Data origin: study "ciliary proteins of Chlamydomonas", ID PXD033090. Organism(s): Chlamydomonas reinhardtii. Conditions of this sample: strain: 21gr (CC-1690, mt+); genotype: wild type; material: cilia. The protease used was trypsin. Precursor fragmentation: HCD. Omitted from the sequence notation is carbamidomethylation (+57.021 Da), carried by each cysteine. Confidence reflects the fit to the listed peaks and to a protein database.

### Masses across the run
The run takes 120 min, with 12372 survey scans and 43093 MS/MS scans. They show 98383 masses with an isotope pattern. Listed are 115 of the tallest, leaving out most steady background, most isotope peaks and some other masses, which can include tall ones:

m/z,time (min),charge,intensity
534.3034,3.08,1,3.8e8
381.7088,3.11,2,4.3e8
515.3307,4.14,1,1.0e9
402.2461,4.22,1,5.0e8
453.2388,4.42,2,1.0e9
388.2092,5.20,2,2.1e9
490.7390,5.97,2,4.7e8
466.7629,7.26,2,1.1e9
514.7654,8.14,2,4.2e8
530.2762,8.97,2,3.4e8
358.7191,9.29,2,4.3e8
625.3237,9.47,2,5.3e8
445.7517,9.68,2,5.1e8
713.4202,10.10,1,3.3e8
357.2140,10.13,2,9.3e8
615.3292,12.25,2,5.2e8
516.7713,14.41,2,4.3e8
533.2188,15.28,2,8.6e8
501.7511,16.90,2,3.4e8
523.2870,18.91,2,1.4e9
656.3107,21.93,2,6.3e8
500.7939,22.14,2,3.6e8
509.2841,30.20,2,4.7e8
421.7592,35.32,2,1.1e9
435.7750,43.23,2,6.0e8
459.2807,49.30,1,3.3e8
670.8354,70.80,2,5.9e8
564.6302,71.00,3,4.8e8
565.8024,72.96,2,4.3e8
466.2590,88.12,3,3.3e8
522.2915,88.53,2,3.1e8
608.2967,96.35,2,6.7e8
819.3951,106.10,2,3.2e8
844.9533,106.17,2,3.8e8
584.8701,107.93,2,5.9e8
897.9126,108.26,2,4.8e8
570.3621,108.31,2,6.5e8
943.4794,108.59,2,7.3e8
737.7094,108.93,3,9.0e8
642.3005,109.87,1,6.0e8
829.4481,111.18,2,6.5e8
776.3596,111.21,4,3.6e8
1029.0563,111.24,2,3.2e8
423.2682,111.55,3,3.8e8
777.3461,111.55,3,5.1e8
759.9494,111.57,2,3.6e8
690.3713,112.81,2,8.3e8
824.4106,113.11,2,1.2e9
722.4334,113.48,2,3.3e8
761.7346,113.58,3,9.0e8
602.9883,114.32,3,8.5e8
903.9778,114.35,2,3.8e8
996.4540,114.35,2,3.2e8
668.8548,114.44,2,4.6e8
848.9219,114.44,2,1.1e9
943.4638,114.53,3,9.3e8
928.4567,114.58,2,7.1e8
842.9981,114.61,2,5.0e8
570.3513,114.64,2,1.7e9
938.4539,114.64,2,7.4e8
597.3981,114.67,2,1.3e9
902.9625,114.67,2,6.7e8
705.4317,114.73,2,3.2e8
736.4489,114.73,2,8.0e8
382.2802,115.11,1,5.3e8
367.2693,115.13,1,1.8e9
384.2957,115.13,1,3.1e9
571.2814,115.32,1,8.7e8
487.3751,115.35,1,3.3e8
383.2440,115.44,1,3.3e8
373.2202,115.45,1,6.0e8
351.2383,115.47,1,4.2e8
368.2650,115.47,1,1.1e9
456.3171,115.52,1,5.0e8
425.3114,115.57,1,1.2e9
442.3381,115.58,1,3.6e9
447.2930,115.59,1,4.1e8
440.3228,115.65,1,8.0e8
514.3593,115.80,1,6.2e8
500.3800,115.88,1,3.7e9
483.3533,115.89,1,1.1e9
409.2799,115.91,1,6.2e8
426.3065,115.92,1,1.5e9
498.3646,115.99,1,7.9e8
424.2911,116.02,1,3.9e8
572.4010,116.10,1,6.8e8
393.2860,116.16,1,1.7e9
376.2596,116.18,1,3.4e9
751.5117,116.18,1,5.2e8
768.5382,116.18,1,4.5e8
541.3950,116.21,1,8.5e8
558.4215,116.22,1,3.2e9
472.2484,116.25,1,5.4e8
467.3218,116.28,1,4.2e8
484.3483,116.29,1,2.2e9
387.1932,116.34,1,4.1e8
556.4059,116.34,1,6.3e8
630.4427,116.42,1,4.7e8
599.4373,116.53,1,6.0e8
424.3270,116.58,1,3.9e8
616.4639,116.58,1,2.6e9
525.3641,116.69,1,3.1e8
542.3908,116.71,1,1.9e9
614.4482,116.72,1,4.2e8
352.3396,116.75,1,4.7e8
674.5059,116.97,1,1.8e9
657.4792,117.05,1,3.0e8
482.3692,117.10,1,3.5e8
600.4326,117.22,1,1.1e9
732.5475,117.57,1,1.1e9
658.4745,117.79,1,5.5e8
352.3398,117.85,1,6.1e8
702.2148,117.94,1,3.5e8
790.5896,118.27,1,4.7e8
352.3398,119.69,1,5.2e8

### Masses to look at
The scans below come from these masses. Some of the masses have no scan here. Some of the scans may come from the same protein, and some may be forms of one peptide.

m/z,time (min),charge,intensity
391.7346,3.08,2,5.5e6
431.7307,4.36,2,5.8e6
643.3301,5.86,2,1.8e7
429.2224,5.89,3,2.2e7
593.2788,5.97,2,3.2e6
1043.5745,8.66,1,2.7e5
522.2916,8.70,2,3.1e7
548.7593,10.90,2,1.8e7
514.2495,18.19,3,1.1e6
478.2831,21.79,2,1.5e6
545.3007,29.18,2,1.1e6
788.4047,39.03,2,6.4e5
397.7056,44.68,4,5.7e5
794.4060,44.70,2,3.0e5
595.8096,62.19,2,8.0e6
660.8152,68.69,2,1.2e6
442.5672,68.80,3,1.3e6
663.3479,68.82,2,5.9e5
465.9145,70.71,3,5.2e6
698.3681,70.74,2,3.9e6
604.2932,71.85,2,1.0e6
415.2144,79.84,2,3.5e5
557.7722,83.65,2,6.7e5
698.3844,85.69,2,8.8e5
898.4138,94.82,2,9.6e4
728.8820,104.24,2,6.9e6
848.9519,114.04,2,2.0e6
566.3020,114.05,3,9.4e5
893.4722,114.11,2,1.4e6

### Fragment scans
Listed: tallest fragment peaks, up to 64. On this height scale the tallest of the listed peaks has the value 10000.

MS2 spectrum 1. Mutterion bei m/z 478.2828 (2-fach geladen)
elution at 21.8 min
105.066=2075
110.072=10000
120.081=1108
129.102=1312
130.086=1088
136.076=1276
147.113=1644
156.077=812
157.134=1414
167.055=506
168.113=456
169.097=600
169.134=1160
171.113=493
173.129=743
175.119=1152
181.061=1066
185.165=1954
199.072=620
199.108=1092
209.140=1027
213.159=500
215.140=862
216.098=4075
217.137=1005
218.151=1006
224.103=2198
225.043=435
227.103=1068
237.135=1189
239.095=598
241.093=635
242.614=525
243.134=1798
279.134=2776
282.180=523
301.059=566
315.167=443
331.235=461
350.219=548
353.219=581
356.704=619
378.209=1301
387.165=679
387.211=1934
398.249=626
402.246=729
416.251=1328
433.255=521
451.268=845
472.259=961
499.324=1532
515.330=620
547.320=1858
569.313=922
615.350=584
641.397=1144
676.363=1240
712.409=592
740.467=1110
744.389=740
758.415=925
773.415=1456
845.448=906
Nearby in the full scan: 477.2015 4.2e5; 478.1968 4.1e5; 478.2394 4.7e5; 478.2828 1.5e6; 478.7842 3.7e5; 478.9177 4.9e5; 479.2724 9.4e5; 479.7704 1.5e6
Leading candidate: SQVAAPALAK
Confidence in the match: secure
Assignments: y1-H2O 129.102, y1-NH3 130.086, y1 147.113, b2-NH3 199.072, b2 216.098, y2 218.151, b3 315.167, y3 331.235, y5 499.324, y7 641.397, y8 740.467

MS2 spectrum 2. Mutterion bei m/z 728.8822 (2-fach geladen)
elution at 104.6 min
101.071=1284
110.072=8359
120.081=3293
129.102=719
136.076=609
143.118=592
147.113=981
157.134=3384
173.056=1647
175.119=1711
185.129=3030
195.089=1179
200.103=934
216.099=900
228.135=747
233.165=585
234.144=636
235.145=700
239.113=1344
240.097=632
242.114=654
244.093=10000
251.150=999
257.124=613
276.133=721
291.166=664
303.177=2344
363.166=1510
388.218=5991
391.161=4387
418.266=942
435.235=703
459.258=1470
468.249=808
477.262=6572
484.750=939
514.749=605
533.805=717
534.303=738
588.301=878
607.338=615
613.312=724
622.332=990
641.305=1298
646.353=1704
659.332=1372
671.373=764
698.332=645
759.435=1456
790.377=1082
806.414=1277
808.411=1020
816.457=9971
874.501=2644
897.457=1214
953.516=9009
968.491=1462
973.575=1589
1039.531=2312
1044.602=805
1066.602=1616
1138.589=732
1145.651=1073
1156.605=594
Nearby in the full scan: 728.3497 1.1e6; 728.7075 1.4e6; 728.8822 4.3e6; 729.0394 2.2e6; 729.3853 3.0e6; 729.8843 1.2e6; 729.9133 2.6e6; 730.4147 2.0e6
Leading candidate: DGAFIHGLTLEGAR
Confidence in the match: secure
Assignments: Imm-H 110.072, Imm-F 120.081, b2 173.056, y1 175.119, int HG 195.089, a3 216.099, b3 244.093, int IH 251.150, int GAF 276.133, y3 303.177, a4 363.166, b4 391.161, y9++ 477.262, y10++ 533.805, y10++ isotope 534.303, y11++ 607.338, a6 613.312, b6 641.305, y6 646.353, y13++ 671.373, b7 698.332, y7 759.435, y8 816.457, y9 953.516, y10 1066.602
Looks chimeric with: AQFVHSGGLAAVQQMAEAPGSK, charge 3, m/z 728.70; its peaks: y1 147.113, b2 200.103, y2 234.144, y3 291.166, y4 388.218, y5 459.258, y6 588.301, y7 659.332, y8 790.377, b9 897.457, b10 968.491, b11 1039.531

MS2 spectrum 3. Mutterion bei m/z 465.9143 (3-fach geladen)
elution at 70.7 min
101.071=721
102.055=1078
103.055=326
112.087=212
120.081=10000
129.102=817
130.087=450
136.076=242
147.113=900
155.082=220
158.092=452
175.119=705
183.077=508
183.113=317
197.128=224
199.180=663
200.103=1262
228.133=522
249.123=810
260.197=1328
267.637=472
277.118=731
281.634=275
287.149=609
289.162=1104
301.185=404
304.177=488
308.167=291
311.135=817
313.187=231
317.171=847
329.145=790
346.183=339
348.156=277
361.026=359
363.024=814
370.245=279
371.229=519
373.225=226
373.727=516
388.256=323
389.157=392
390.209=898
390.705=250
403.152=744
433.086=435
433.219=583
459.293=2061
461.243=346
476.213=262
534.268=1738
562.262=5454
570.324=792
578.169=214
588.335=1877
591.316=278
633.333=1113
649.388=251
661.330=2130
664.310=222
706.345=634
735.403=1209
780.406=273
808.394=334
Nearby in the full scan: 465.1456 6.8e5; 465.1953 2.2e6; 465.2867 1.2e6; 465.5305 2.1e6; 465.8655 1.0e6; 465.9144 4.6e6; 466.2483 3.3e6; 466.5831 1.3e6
Leading candidate: FREEVFEAQLK
Confidence in the match: secure
Assignments: Imm-Q 101.071, Imm-E 102.055, Imm-R-NH3 112.087, Imm-F 120.081, y1-H2O 129.102, y1-NH3 130.087, y1 147.113, int AQ 200.103, int FE-CO 249.123, y2 260.197, int FE 277.118, b4++ 281.634, b2-NH3 287.149, b2 304.177, int EAQ-H2O 311.135, int AQL 313.187, int EAQ 329.145, int FEA 348.156, y3-H2O 370.245, y3-NH3 371.229, y3 388.256, b3 433.219, y4 459.293, int FEAQ 476.213, a4 534.268, b4 562.262, y5-H2O 570.324, y5 588.335, a5 633.333, b5 661.330, y6 735.403, a6 780.406, b6 808.394

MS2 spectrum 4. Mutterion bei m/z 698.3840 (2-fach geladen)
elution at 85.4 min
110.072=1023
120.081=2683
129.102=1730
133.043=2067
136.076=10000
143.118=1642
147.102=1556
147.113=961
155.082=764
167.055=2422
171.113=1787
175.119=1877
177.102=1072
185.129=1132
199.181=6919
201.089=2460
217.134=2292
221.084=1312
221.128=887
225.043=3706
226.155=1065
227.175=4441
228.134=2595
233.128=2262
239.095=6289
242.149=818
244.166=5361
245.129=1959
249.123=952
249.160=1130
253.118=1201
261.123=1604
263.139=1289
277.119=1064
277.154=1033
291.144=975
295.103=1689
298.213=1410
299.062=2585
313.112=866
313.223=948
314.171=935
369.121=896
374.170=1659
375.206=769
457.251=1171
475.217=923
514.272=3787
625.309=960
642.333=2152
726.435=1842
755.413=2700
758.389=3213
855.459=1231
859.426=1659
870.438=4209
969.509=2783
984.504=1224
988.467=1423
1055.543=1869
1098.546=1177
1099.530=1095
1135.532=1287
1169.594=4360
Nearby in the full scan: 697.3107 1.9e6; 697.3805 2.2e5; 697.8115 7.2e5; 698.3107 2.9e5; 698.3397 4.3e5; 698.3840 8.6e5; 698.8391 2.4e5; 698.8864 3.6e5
Leading candidate: LLAEVDLQGPGQR
Confidence in the match: secure
Assignments: y1 175.119, a2 199.181, b2 227.175, b3 298.213, int LAE 314.171, y4 457.251, y5 514.272, y6-NH3 625.309, y6 642.333, y7 755.413, y8 870.438, y9 969.509, y10 1098.546, y11 1169.594

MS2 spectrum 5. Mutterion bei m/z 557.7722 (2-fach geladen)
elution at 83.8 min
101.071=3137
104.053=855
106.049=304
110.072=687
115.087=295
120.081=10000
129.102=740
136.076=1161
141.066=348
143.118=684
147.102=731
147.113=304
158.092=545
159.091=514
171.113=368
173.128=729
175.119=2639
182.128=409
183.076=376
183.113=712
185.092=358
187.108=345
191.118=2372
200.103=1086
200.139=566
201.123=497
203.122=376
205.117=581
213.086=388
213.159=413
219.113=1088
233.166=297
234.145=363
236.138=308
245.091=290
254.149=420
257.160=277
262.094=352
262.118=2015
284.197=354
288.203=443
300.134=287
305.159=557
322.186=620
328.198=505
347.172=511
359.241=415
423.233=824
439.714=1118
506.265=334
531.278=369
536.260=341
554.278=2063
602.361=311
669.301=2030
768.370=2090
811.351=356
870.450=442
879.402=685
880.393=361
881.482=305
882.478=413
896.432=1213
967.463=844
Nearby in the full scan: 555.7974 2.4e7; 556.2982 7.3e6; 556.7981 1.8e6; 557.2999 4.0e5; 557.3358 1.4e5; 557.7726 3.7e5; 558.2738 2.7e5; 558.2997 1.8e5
Leading candidate: FAQVDMTFR
Confidence in the match: secure
Assignments: Imm-Q 101.071, Imm-M 104.053, Imm-F 120.081, y1-NH3 158.092, y1 175.119, a2 191.118, int AQ 200.103, b2 219.113, y2-NH3 305.159, y2 322.186, b3 347.172, y3 423.233, y7-H2O++ 439.714, y4-H2O 536.260, y4 554.278, y5 669.301, y6 768.370, y7-NH3 879.402, y7 896.432, y8 967.463

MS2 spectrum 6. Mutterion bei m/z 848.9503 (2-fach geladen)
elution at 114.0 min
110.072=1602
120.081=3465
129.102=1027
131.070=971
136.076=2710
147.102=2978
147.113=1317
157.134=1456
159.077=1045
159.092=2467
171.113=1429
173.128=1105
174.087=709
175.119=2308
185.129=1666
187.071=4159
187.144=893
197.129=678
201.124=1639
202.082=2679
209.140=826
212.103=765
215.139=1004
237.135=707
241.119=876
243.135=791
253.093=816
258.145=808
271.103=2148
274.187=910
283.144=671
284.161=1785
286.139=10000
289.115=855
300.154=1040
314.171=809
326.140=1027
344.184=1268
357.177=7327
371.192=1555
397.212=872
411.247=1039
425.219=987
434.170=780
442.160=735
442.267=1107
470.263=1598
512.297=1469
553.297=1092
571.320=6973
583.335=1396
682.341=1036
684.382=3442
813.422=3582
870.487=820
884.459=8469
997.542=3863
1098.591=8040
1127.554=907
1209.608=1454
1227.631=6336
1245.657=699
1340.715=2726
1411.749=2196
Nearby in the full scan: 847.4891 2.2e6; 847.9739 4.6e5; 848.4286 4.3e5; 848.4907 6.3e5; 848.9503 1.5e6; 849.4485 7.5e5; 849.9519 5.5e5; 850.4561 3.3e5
Leading candidate: DAVALETLAETATHVR
Confidence in the match: secure
Assignments: Imm-H 110.072, int AL-CO 157.134, a2 159.077, int AV 171.113, y1 175.119, int AL 185.129, b2 187.071, int TL-CO 187.144, int TL-H2O 197.129, int HV-CO 209.140, int TL 215.139, int HV 237.135, int LE 243.135, a3 258.145, y2 274.187, b3 286.139, int ALE 314.171, int LET 344.184, b4 357.177, y3 411.247, a5 442.267, b5 470.263, y4 512.297, y5 583.335, b7-H2O 682.341, y6 684.382, y9 997.542, y10 1098.591, y11 1227.631, y12 1340.715, y13 1411.749
Looks chimeric with: NSSYFVEWIPNNVK, charge 2, m/z 848.92; its peaks: y1 147.113, b2 202.082, b3 289.115, y5 571.320, y7 870.487, y10 1245.657

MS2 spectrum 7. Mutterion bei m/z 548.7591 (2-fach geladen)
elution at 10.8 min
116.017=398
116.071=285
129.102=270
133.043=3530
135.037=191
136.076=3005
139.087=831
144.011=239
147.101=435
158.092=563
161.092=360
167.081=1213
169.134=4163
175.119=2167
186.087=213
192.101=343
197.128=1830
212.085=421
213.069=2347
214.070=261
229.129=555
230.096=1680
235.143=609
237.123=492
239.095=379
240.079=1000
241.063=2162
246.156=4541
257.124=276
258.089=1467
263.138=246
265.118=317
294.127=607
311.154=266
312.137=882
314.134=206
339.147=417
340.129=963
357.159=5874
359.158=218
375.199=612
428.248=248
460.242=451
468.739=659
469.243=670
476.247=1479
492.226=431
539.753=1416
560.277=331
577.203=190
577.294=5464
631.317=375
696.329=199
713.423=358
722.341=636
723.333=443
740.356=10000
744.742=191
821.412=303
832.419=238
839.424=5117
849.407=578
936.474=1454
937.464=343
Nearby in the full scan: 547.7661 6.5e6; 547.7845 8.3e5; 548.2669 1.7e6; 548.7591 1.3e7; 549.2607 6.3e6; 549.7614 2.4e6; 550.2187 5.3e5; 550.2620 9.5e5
Leading candidate: CPVYTTEAR
Confidence in the match: secure
Assignments: a1 133.043, Imm-Y 136.076, y1-NH3 158.092, int PV-CO 169.134, y1 175.119, int PV 197.128, y2-NH3 229.129, a2 230.096, int VY-CO 235.143, int YT-CO 237.123, b2-H2O 240.079, y2 246.156, b2 258.089, int VY 263.138, int YT 265.118, b3-H2O 339.147, b3 357.159, y3 375.199, y8++ 468.739, y8++ isotope 469.243, y4 476.247, p-H2O++ 539.753, y5 577.294, y6-H2O 722.341, y6-NH3 723.333, y6 740.356, y7-H2O 821.412, y7 839.424, y8 936.474

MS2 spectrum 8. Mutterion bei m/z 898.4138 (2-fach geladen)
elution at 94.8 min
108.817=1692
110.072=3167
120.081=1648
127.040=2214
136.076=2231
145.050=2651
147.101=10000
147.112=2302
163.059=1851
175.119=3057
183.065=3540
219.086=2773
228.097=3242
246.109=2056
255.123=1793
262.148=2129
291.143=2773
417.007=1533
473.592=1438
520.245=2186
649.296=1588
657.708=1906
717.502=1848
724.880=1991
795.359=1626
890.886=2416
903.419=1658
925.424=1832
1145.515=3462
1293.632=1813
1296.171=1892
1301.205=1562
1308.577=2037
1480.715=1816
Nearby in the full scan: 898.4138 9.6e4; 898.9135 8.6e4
Leading candidate: SASLEYGYEYLGNSSR
Confidence in the match: probable
Assignments: Imm-Y 136.076, y1 175.119, b3-H2O 228.097, b3 246.109, y2 262.148, y5 520.245, y8 925.424, y10 1145.515, y11 1308.577

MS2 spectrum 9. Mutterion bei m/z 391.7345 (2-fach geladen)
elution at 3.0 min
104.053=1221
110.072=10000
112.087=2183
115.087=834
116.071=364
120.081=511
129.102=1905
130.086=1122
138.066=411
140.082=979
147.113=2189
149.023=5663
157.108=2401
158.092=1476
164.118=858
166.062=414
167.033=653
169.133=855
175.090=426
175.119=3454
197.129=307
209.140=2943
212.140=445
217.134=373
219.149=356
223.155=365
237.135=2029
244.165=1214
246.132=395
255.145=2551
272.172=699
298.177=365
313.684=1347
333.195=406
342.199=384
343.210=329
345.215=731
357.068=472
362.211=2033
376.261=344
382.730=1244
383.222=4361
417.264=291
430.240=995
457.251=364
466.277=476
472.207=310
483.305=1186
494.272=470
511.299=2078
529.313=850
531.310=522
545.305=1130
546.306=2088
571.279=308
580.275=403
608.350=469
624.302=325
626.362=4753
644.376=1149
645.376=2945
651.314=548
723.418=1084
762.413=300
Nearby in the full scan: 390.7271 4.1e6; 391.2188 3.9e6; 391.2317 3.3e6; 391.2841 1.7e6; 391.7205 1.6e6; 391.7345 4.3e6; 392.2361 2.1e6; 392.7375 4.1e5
Leading candidate: RPVSAPR
Confidence in the match: secure
Assignments: Imm-R-NH3 112.087, y1-H2O 157.108, y1-NH3 158.092, y1 175.119, b2-NH3 237.135, y2-NH3 255.145, y2 272.172, y6++ 313.684, y3 343.210, p-H2O++ 382.730, p-NH3++ 383.222, y4 430.240, a5 483.305, b5-NH3 494.272, b5 511.299, y5 529.313, b6 608.350, y6 626.362

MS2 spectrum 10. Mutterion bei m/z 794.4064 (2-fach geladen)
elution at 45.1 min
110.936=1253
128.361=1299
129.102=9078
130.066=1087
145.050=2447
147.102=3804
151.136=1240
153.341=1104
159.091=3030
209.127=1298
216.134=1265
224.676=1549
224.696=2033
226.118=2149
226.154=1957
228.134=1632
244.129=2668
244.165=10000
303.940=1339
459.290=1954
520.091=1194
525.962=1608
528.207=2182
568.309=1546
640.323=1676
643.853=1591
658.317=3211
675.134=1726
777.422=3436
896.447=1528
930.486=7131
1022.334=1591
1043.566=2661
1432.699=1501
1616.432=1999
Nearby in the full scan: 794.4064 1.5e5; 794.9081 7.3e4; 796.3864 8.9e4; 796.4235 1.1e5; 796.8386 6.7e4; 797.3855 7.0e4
Leading candidate: WDDKIGALDDSKPK
Confidence in the match: probable
Assignments: y1-H2O 129.102, Imm-W 159.091, y2-H2O 226.154, y2 244.165, y4 459.290, b4-NH3 528.207, y12++ 643.853, b5 658.317, y9 930.486, y10 1043.566

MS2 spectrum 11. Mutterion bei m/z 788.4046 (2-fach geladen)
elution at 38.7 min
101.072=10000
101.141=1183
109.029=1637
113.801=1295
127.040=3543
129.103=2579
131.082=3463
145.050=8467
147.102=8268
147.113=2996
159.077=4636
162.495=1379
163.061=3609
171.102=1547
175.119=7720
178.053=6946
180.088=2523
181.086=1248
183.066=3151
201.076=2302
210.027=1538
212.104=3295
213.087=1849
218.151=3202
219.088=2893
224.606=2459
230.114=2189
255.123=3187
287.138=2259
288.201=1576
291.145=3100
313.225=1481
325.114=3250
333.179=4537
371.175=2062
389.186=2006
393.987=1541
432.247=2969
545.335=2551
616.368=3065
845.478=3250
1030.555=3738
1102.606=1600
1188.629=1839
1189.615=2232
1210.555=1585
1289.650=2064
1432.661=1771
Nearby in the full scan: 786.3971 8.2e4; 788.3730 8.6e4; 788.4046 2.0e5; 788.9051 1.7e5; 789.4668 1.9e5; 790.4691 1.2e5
Leading candidate: SAQTSANATQALVDAK
Confidence in the match: secure
Assignments: Imm-Q 101.072, y1-H2O 129.103, a2 131.082, y1 147.113, b2 159.077, y2 218.151, b3 287.138, y3 333.179, y4 432.247, y5 545.335, y6 616.368, y8 845.478, y10 1030.555, y12 1188.629

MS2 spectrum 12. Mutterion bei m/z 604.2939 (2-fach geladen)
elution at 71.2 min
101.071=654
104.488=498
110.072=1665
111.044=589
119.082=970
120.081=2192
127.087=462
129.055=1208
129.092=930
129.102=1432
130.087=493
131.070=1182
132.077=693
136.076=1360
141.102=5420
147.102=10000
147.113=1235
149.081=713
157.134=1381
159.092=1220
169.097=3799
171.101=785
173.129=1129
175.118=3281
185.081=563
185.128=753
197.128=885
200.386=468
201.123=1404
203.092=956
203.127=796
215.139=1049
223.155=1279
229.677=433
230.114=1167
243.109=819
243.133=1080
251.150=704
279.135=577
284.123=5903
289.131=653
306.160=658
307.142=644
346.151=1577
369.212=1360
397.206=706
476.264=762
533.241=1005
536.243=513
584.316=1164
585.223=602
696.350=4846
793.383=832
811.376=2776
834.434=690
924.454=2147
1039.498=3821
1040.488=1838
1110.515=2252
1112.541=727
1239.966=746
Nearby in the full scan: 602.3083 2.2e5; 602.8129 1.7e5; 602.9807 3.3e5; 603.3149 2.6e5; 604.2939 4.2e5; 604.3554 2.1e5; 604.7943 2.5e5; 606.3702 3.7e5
Leading candidate: PADLDGYAVMR
Confidence in the match: secure
Assignments: Imm-Y 136.076, a2 141.102, b2 169.097, y1 175.118, b3 284.123, y2-NH3 289.131, y2 306.160, a4 369.212, b4 397.206, y4 476.264, y6 696.350, y7 811.376, y8 924.454, y9 1039.498, y10 1110.515

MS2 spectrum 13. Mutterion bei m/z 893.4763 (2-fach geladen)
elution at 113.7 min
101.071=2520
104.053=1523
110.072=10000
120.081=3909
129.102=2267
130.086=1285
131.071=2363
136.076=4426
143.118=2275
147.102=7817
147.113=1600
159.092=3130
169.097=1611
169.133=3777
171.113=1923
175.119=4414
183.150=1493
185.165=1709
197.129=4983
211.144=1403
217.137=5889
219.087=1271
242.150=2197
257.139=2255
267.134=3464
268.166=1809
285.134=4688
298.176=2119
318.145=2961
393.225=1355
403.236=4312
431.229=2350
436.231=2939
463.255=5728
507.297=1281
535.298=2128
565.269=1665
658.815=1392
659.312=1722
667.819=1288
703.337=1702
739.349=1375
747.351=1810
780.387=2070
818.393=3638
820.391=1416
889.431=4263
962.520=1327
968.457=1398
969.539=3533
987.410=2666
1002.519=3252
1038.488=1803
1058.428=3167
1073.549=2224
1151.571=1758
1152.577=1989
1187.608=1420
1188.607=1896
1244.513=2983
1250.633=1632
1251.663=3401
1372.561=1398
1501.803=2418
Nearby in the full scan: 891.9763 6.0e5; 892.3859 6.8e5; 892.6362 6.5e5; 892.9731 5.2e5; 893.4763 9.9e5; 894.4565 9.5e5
Leading candidate: ANLHVVLAFSPAGDAFR as its M+1 isotope
Confidence in the match: favoured
Assignments: Imm-H 110.072, Imm-F 120.081, y1 175.119, y3 393.225, b4 436.231, b5 535.298, y5 565.269, y8 820.391, y10 1038.488, y11 1151.571, y11 isotope 1152.577, y12 1250.633

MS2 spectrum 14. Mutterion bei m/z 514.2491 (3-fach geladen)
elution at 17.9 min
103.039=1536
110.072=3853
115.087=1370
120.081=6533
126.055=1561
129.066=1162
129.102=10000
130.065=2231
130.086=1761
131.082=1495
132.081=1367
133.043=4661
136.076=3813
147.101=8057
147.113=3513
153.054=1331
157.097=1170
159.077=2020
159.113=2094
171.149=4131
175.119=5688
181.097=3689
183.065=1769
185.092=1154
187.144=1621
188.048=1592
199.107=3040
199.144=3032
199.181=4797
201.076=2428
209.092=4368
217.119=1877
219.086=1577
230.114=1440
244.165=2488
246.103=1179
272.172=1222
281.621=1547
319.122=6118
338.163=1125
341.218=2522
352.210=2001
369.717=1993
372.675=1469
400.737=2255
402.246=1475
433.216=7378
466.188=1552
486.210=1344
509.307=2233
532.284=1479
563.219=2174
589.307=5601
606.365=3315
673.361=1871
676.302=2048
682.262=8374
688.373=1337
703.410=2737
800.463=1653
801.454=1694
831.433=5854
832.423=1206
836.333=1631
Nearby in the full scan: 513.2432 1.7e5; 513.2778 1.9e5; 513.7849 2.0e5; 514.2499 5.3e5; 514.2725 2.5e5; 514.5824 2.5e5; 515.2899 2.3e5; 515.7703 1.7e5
Leading candidate: QEGGHALCVGVGGSGR
Confidence in the match: probable
Assignments: Imm-H 110.072, Imm-C(cam) 133.043, y1 175.119, a2 230.114, b5-H2O++ 246.103, b6-H2O++ 281.621, b7-H2O++ 338.163, y5 433.216, y6 532.284, b6-NH3 563.219, y7 589.307, b7-NH3 676.302, y8 688.373, b8-NH3 836.333

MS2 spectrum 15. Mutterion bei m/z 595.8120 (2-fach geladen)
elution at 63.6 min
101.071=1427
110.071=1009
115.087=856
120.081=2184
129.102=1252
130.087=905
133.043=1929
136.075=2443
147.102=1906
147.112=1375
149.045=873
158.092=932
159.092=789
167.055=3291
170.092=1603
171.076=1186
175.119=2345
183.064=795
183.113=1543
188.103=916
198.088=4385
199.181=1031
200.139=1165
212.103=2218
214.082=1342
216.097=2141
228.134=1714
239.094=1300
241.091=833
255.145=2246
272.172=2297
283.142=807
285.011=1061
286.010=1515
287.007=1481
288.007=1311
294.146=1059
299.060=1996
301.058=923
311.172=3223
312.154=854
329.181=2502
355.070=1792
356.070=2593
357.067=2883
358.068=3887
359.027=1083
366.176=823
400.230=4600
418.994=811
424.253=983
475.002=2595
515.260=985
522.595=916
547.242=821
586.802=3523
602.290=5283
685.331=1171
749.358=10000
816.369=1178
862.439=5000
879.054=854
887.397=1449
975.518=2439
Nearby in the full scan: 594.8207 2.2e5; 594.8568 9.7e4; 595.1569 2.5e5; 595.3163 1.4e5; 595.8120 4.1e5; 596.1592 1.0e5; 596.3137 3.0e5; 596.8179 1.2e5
Leading candidate: QSLLFSDQPR
Confidence in the match: secure
Assignments: a1 101.071, Imm-F 120.081, y1-NH3 158.092, y1 175.119, a2 188.103, b2-H2O 198.088, b2 216.097, y2-NH3 255.145, y2 272.172, b3-H2O 311.172, b3-NH3 312.154, b3 329.181, y6-H2O++ 366.176, y3 400.230, b4-H2O 424.253, y4 515.260, p-H2O++ 586.802, y5 602.290, y6 749.358, y7 862.439, y8 975.518

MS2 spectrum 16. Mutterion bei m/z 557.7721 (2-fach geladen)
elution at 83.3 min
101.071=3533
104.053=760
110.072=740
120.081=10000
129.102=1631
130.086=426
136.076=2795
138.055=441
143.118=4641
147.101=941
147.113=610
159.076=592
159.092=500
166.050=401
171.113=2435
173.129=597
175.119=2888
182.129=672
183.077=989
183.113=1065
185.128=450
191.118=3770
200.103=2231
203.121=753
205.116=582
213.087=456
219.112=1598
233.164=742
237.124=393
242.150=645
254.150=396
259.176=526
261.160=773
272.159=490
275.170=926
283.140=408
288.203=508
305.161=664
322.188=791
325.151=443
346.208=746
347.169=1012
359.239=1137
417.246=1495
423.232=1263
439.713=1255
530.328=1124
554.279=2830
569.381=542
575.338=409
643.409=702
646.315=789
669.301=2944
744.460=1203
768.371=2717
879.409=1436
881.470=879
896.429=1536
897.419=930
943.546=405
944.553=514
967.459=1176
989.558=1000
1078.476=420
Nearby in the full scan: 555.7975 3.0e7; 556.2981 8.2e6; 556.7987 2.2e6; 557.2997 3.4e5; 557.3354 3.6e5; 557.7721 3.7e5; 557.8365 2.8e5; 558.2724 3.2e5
Same precursor as scan 5. Recurring here: that scan's y1, y2, y3, y4, y5, y6, y7 and y8.
Leading candidate: FAQVDMTFR
Confidence in the match: secure
Assignments: Imm-Q 101.071, Imm-M 104.053, Imm-F 120.081, y1 175.119, a2 191.118, int AQ 200.103, b2 219.112, y2-NH3 305.161, y2 322.188, b3 347.169, y3 423.232, y7-H2O++ 439.713, y4 554.279, y5 669.301, y6 768.371, y7-NH3 879.409, y7 896.429, y8 967.459
Looks chimeric with: GIAQTLIAAGAK, charge 2, m/z 557.34; its peaks: y1 147.113, b2 171.113, b3 242.150, y3 275.170, y4 346.208, y5 417.246, y6 530.328, y7 643.409, y8 744.460

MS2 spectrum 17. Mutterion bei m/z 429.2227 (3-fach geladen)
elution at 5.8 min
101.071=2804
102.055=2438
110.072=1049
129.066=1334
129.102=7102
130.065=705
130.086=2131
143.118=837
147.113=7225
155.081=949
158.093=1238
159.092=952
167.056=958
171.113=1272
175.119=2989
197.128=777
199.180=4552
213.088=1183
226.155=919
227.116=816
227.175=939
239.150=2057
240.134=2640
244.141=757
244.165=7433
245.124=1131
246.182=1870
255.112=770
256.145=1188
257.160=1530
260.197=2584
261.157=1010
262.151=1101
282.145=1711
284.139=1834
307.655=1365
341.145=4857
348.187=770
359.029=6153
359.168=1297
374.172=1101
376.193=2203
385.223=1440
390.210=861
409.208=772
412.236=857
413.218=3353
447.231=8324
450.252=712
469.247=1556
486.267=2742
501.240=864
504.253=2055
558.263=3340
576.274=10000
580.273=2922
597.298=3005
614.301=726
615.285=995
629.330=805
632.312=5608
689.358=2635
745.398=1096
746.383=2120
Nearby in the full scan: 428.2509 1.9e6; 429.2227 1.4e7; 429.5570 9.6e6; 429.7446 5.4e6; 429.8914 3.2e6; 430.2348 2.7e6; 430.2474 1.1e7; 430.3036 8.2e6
Leading candidate: KQPDQIEANSR
Confidence in the match: secure
Assignments: Imm-Q 101.071, Imm-E 102.055, y1-NH3 158.093, y1 175.119, b2-H2O 239.150, b2-NH3 240.134, y2-H2O 244.141, y2-NH3 245.124, b2 257.160, y2 262.151, int QPD 341.145, y3-NH3 359.168, y3 376.193, y7++ 409.208, y4 447.231, y5-H2O 558.263, y5 576.274, b5-NH3 580.273, b5 597.298, y6 689.358

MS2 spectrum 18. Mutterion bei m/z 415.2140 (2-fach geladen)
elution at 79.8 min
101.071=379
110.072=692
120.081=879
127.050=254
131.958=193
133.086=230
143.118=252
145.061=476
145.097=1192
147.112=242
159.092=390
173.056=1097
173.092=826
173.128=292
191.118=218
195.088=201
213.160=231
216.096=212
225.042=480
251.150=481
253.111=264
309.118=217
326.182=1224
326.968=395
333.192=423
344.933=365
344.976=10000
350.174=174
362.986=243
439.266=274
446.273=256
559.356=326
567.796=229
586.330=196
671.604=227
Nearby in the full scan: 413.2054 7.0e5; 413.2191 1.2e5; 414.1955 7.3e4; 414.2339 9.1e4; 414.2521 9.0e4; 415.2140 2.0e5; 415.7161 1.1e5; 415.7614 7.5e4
Relative to scan 2, the neutral mass is about 627.34 Da lighter. Recurring here: that scan's b2. Moved by the same mass: that scan's y9 to 326.182 (y3 here), y10 to 439.266 (y4 here).
Leading candidate: DGAFIHGL
Confidence in the match: favoured
Assignments: Imm-H 110.072, Imm-F 120.081, a2 145.061, b2 173.056, a3 216.096, y3 326.182, y4 439.266, y5 586.330

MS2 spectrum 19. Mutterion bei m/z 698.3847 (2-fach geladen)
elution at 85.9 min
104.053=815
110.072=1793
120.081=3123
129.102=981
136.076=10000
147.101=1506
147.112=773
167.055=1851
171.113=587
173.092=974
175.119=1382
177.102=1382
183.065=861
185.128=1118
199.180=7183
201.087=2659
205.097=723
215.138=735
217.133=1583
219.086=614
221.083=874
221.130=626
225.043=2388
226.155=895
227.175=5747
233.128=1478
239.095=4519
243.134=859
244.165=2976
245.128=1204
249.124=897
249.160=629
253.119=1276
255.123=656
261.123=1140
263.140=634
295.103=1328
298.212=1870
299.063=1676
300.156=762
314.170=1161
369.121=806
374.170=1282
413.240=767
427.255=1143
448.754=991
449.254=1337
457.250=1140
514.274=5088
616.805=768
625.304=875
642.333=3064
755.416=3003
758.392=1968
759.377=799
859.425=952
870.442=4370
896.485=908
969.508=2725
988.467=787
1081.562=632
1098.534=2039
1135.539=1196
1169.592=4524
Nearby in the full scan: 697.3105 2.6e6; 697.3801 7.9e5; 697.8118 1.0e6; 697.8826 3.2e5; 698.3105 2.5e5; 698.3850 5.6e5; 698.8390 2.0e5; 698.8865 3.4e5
Same precursor as scan 4. The peaks in common include that scan's y1, y4, y5, y6, y7, y8, y9 and y11.
Leading candidate: LLAEVDLQGPGQR
Confidence in the match: secure
Assignments: y1 175.119, a2 199.180, b2 227.175, b3 298.212, int AEV 300.156, int LAE 314.170, int LAEV 413.240, b4 427.255, y4 457.250, y5 514.274, y6-NH3 625.304, y6 642.333, y7 755.416, y8 870.442, y9 969.508, y11 1169.592

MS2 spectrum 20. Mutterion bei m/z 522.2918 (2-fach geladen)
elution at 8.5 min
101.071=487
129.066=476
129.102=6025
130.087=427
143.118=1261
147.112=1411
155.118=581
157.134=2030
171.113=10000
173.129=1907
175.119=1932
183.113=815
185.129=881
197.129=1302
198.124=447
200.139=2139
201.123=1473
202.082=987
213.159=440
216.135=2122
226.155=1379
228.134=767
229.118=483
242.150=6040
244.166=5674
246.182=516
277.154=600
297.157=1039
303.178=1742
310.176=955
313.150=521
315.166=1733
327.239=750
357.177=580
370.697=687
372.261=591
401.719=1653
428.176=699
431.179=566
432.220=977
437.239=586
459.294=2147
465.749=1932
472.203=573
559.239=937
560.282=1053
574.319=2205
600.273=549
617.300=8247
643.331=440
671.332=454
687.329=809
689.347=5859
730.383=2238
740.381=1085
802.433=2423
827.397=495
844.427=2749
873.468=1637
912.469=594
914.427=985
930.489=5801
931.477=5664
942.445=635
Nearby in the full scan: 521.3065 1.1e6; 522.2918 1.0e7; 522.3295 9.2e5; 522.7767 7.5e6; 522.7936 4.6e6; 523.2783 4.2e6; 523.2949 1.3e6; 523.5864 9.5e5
Relative to scan 10, this peptide measures about 544.23 Da lighter. Recurring here: that scan's y2, y4 and y9.
Leading candidate: IGALDDSKPK
Confidence in the match: secure
Assignments: int GA-CO 101.071, int GA 129.066, y1-H2O 129.102, y1-NH3 130.087, a2 143.118, y1 147.112, int AL-CO 157.134, b2 171.113, int AL 185.129, int SK-H2O 198.124, int SK 216.135, y2-H2O 226.155, int LD 229.118, b3 242.150, y2 244.166, int GALD 357.177, y3 372.261, y7++ 401.719, int LDDS 431.179, y8++ 437.239, y4 459.294, y9++ 465.749, y5 574.319, y6-H2O 671.332, y6 689.347, y7 802.433, y8 873.468, y9 930.489
Looks chimeric with: LSNLGQEQR, charge 2, m/z 522.78; its peaks: y1 175.119, b2 201.123, y2 303.178, b3 315.166, y3 432.220, y4 560.282, y5 617.300, y6 730.383, y7 844.427

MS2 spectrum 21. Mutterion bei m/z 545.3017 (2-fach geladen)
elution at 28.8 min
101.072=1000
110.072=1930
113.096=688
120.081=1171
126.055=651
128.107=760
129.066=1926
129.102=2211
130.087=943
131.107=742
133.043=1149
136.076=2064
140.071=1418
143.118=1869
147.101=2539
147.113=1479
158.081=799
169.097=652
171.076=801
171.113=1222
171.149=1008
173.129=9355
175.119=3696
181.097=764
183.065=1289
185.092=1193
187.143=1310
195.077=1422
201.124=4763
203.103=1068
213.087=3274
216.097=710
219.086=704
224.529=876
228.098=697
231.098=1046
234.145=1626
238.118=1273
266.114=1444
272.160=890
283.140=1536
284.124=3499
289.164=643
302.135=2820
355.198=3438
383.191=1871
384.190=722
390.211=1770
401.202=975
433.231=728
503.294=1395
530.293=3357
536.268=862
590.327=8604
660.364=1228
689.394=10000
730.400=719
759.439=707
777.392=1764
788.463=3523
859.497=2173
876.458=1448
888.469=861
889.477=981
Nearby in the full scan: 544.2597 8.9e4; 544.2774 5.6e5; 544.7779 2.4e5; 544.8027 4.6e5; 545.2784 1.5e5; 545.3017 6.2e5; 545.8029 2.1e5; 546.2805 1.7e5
Leading candidate: ETAVVSITNR
Confidence in the match: secure
Assignments: y1 175.119, a2 203.103, b2-H2O 213.087, b2 231.098, int TAV 272.160, b3-H2O 284.124, y2 289.164, b3 302.135, b4-H2O 383.191, y3 390.211, b4 401.202, y4 503.294, y5 590.327, y6 689.394, y7 788.463, y8 859.497

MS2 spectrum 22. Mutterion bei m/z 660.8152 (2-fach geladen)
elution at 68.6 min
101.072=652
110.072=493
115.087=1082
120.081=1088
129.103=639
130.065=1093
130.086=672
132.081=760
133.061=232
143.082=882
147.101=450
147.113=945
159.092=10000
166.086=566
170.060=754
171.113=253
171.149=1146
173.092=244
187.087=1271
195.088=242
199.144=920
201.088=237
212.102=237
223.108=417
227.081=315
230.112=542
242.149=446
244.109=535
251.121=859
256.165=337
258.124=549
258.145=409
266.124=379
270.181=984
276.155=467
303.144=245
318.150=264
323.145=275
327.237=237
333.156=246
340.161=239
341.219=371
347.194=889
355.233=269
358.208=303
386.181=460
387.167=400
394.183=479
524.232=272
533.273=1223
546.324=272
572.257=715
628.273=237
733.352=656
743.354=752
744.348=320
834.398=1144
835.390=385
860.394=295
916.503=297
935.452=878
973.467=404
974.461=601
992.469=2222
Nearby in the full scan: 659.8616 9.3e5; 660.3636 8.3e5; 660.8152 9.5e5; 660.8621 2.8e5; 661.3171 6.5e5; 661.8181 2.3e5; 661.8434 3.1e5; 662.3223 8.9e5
Leading candidate: AAWGTTAEWAEK
Confidence in the match: secure
Assignments: a2 115.087, y1-H2O 129.103, y1-NH3 130.086, b2 143.082, y1 147.113, Imm-W 159.092, int TA 173.092, int AE 201.088, int WG 244.109, int AW 258.124, y2-H2O 258.145, y2 276.155, y3 347.194, b4 386.181, int AEW 387.167, y4 533.273, y6 733.352, y7 834.398, y8 935.452, y9-H2O 974.461, y9 992.469

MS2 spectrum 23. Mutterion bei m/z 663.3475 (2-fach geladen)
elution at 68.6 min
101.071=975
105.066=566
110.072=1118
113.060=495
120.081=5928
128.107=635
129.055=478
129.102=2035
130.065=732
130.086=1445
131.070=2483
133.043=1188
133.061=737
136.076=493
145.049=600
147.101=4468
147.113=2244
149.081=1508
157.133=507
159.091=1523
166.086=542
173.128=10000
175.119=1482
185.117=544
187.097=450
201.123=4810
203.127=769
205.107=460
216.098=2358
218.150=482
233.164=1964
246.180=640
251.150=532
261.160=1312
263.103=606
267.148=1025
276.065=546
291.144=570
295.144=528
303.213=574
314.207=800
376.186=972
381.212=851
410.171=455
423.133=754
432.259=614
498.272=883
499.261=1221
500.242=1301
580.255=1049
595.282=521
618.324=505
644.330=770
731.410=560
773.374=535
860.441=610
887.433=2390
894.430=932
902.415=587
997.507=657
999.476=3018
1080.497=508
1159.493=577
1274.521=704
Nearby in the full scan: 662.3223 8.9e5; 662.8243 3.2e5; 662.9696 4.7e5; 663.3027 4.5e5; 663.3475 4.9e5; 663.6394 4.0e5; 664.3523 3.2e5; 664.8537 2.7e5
Leading candidate: SQLHELGEWVK
Confidence in the match: secure
Assignments: Imm-Q 101.071, Imm-H 110.072, y1-H2O 129.102, y1-NH3 130.086, y1 147.113, Imm-W 159.091, b2 216.098, y2 246.180, y3 432.259, y8++ 499.261, b5 595.282, y5 618.324, y6 731.410, y7 860.441, b8 894.430, y8 997.507

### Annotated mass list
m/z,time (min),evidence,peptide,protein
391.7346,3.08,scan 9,RPVSAPR,AAA+ ATPase domain-containing protein (A0A2K3E2Q0)
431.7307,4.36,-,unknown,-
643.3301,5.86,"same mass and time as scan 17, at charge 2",KQPDQIEANSR,ODA4
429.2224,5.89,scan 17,KQPDQIEANSR,ODA4
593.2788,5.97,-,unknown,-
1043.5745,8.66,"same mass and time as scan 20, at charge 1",IGALDDSKPK,ODA4
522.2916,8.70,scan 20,IGALDDSKPK,ODA4
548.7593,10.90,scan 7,CPVYTTEAR,ODA4
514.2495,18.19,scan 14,QEGGHALCVGVGGSGR,AAA+ ATPase domain-containing protein (A0A2K3E2Q0)
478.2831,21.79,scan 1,SQVAAPALAK,AAA+ ATPase domain-containing protein (A0A2K3E2Q0)
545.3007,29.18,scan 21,ETAVVSITNR,AAA+ ATPase domain-containing protein (A0A2K3E2Q0)
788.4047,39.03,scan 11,SAQTSANATQALVDAK,AAA+ ATPase domain-containing protein (A0A2K3E2Q0)
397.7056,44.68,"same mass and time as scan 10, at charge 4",WDDKIGALDDSKPK,ODA4
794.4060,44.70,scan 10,WDDKIGALDDSKPK,ODA4
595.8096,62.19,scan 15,QSLLFSDQPR,AAA+ ATPase domain-containing protein (A0A2K3E2Q0)
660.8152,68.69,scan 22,AAWGTTAEWAEK,AAA+ ATPase domain-containing protein (A0A2K3E2Q0)
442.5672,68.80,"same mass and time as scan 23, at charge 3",SQLHELGEWVK,AAA+ ATPase domain-containing protein (A0A2K3E2Q0)
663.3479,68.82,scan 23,SQLHELGEWVK,AAA+ ATPase domain-containing protein (A0A2K3E2Q0)
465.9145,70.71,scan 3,FREEVFEAQLK,ODA4
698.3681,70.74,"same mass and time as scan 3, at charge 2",FREEVFEAQLK,ODA4
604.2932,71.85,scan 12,PADLDGYAVMR,AAA+ ATPase domain-containing protein (A0A2K3E2Q0)
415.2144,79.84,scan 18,DGAFIHGL (uncertain),"ODA4, if the peptide is right"
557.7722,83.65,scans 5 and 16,FAQVDMTFR,AAA+ ATPase domain-containing protein (A0A2K3E2Q0)
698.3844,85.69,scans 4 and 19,LLAEVDLQGPGQR,AAA+ ATPase domain-containing protein (A0A2K3E2Q0)
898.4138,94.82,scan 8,SASLEYGYEYLGNSSR,AAA+ ATPase domain-containing protein (A0A2K3E2Q0)
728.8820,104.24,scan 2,DGAFIHGLTLEGAR,ODA4
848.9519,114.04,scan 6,DAVALETLAETATHVR,AAA+ ATPase domain-containing protein (A0A2K3E2Q0)
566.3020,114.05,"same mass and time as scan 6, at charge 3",DAVALETLAETATHVR,AAA+ ATPase domain-containing protein (A0A2K3E2Q0)
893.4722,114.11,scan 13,ANLHVVLAFSPAGDAFR as its M+1 isotope (uncertain),"AAA+ ATPase domain-containing protein (A0A2K3E2Q0), if the peptide is right"

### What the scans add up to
- Scans 1, 4, 5, 6, 8, 9, 11, 12, 14, 15, 16, 19, 21, 22 and 23: 13 peptides of AAA+ ATPase domain-containing protein (CHLRE_02g107350v5, A0A2K3E2Q0). These scans cover residues 117-126, 364-370, 769-778, 797-806, 1166-1176, 1214-1240, 1333-1344, 1575-1583, 1876-1891, 2709-2724, 3088-3103 and 3271-3283 of its 4906 residues. Scan 13 may belong here too.
- Scans 2, 3, 7, 10, 17 and 20: 6 peptides of Dynein beta chain, flagellar outer arm (ODA4, Q39565). These scans cover residues 4464-4502 and 4529-4548 of its 4568 residues. Scan 18 may belong here too.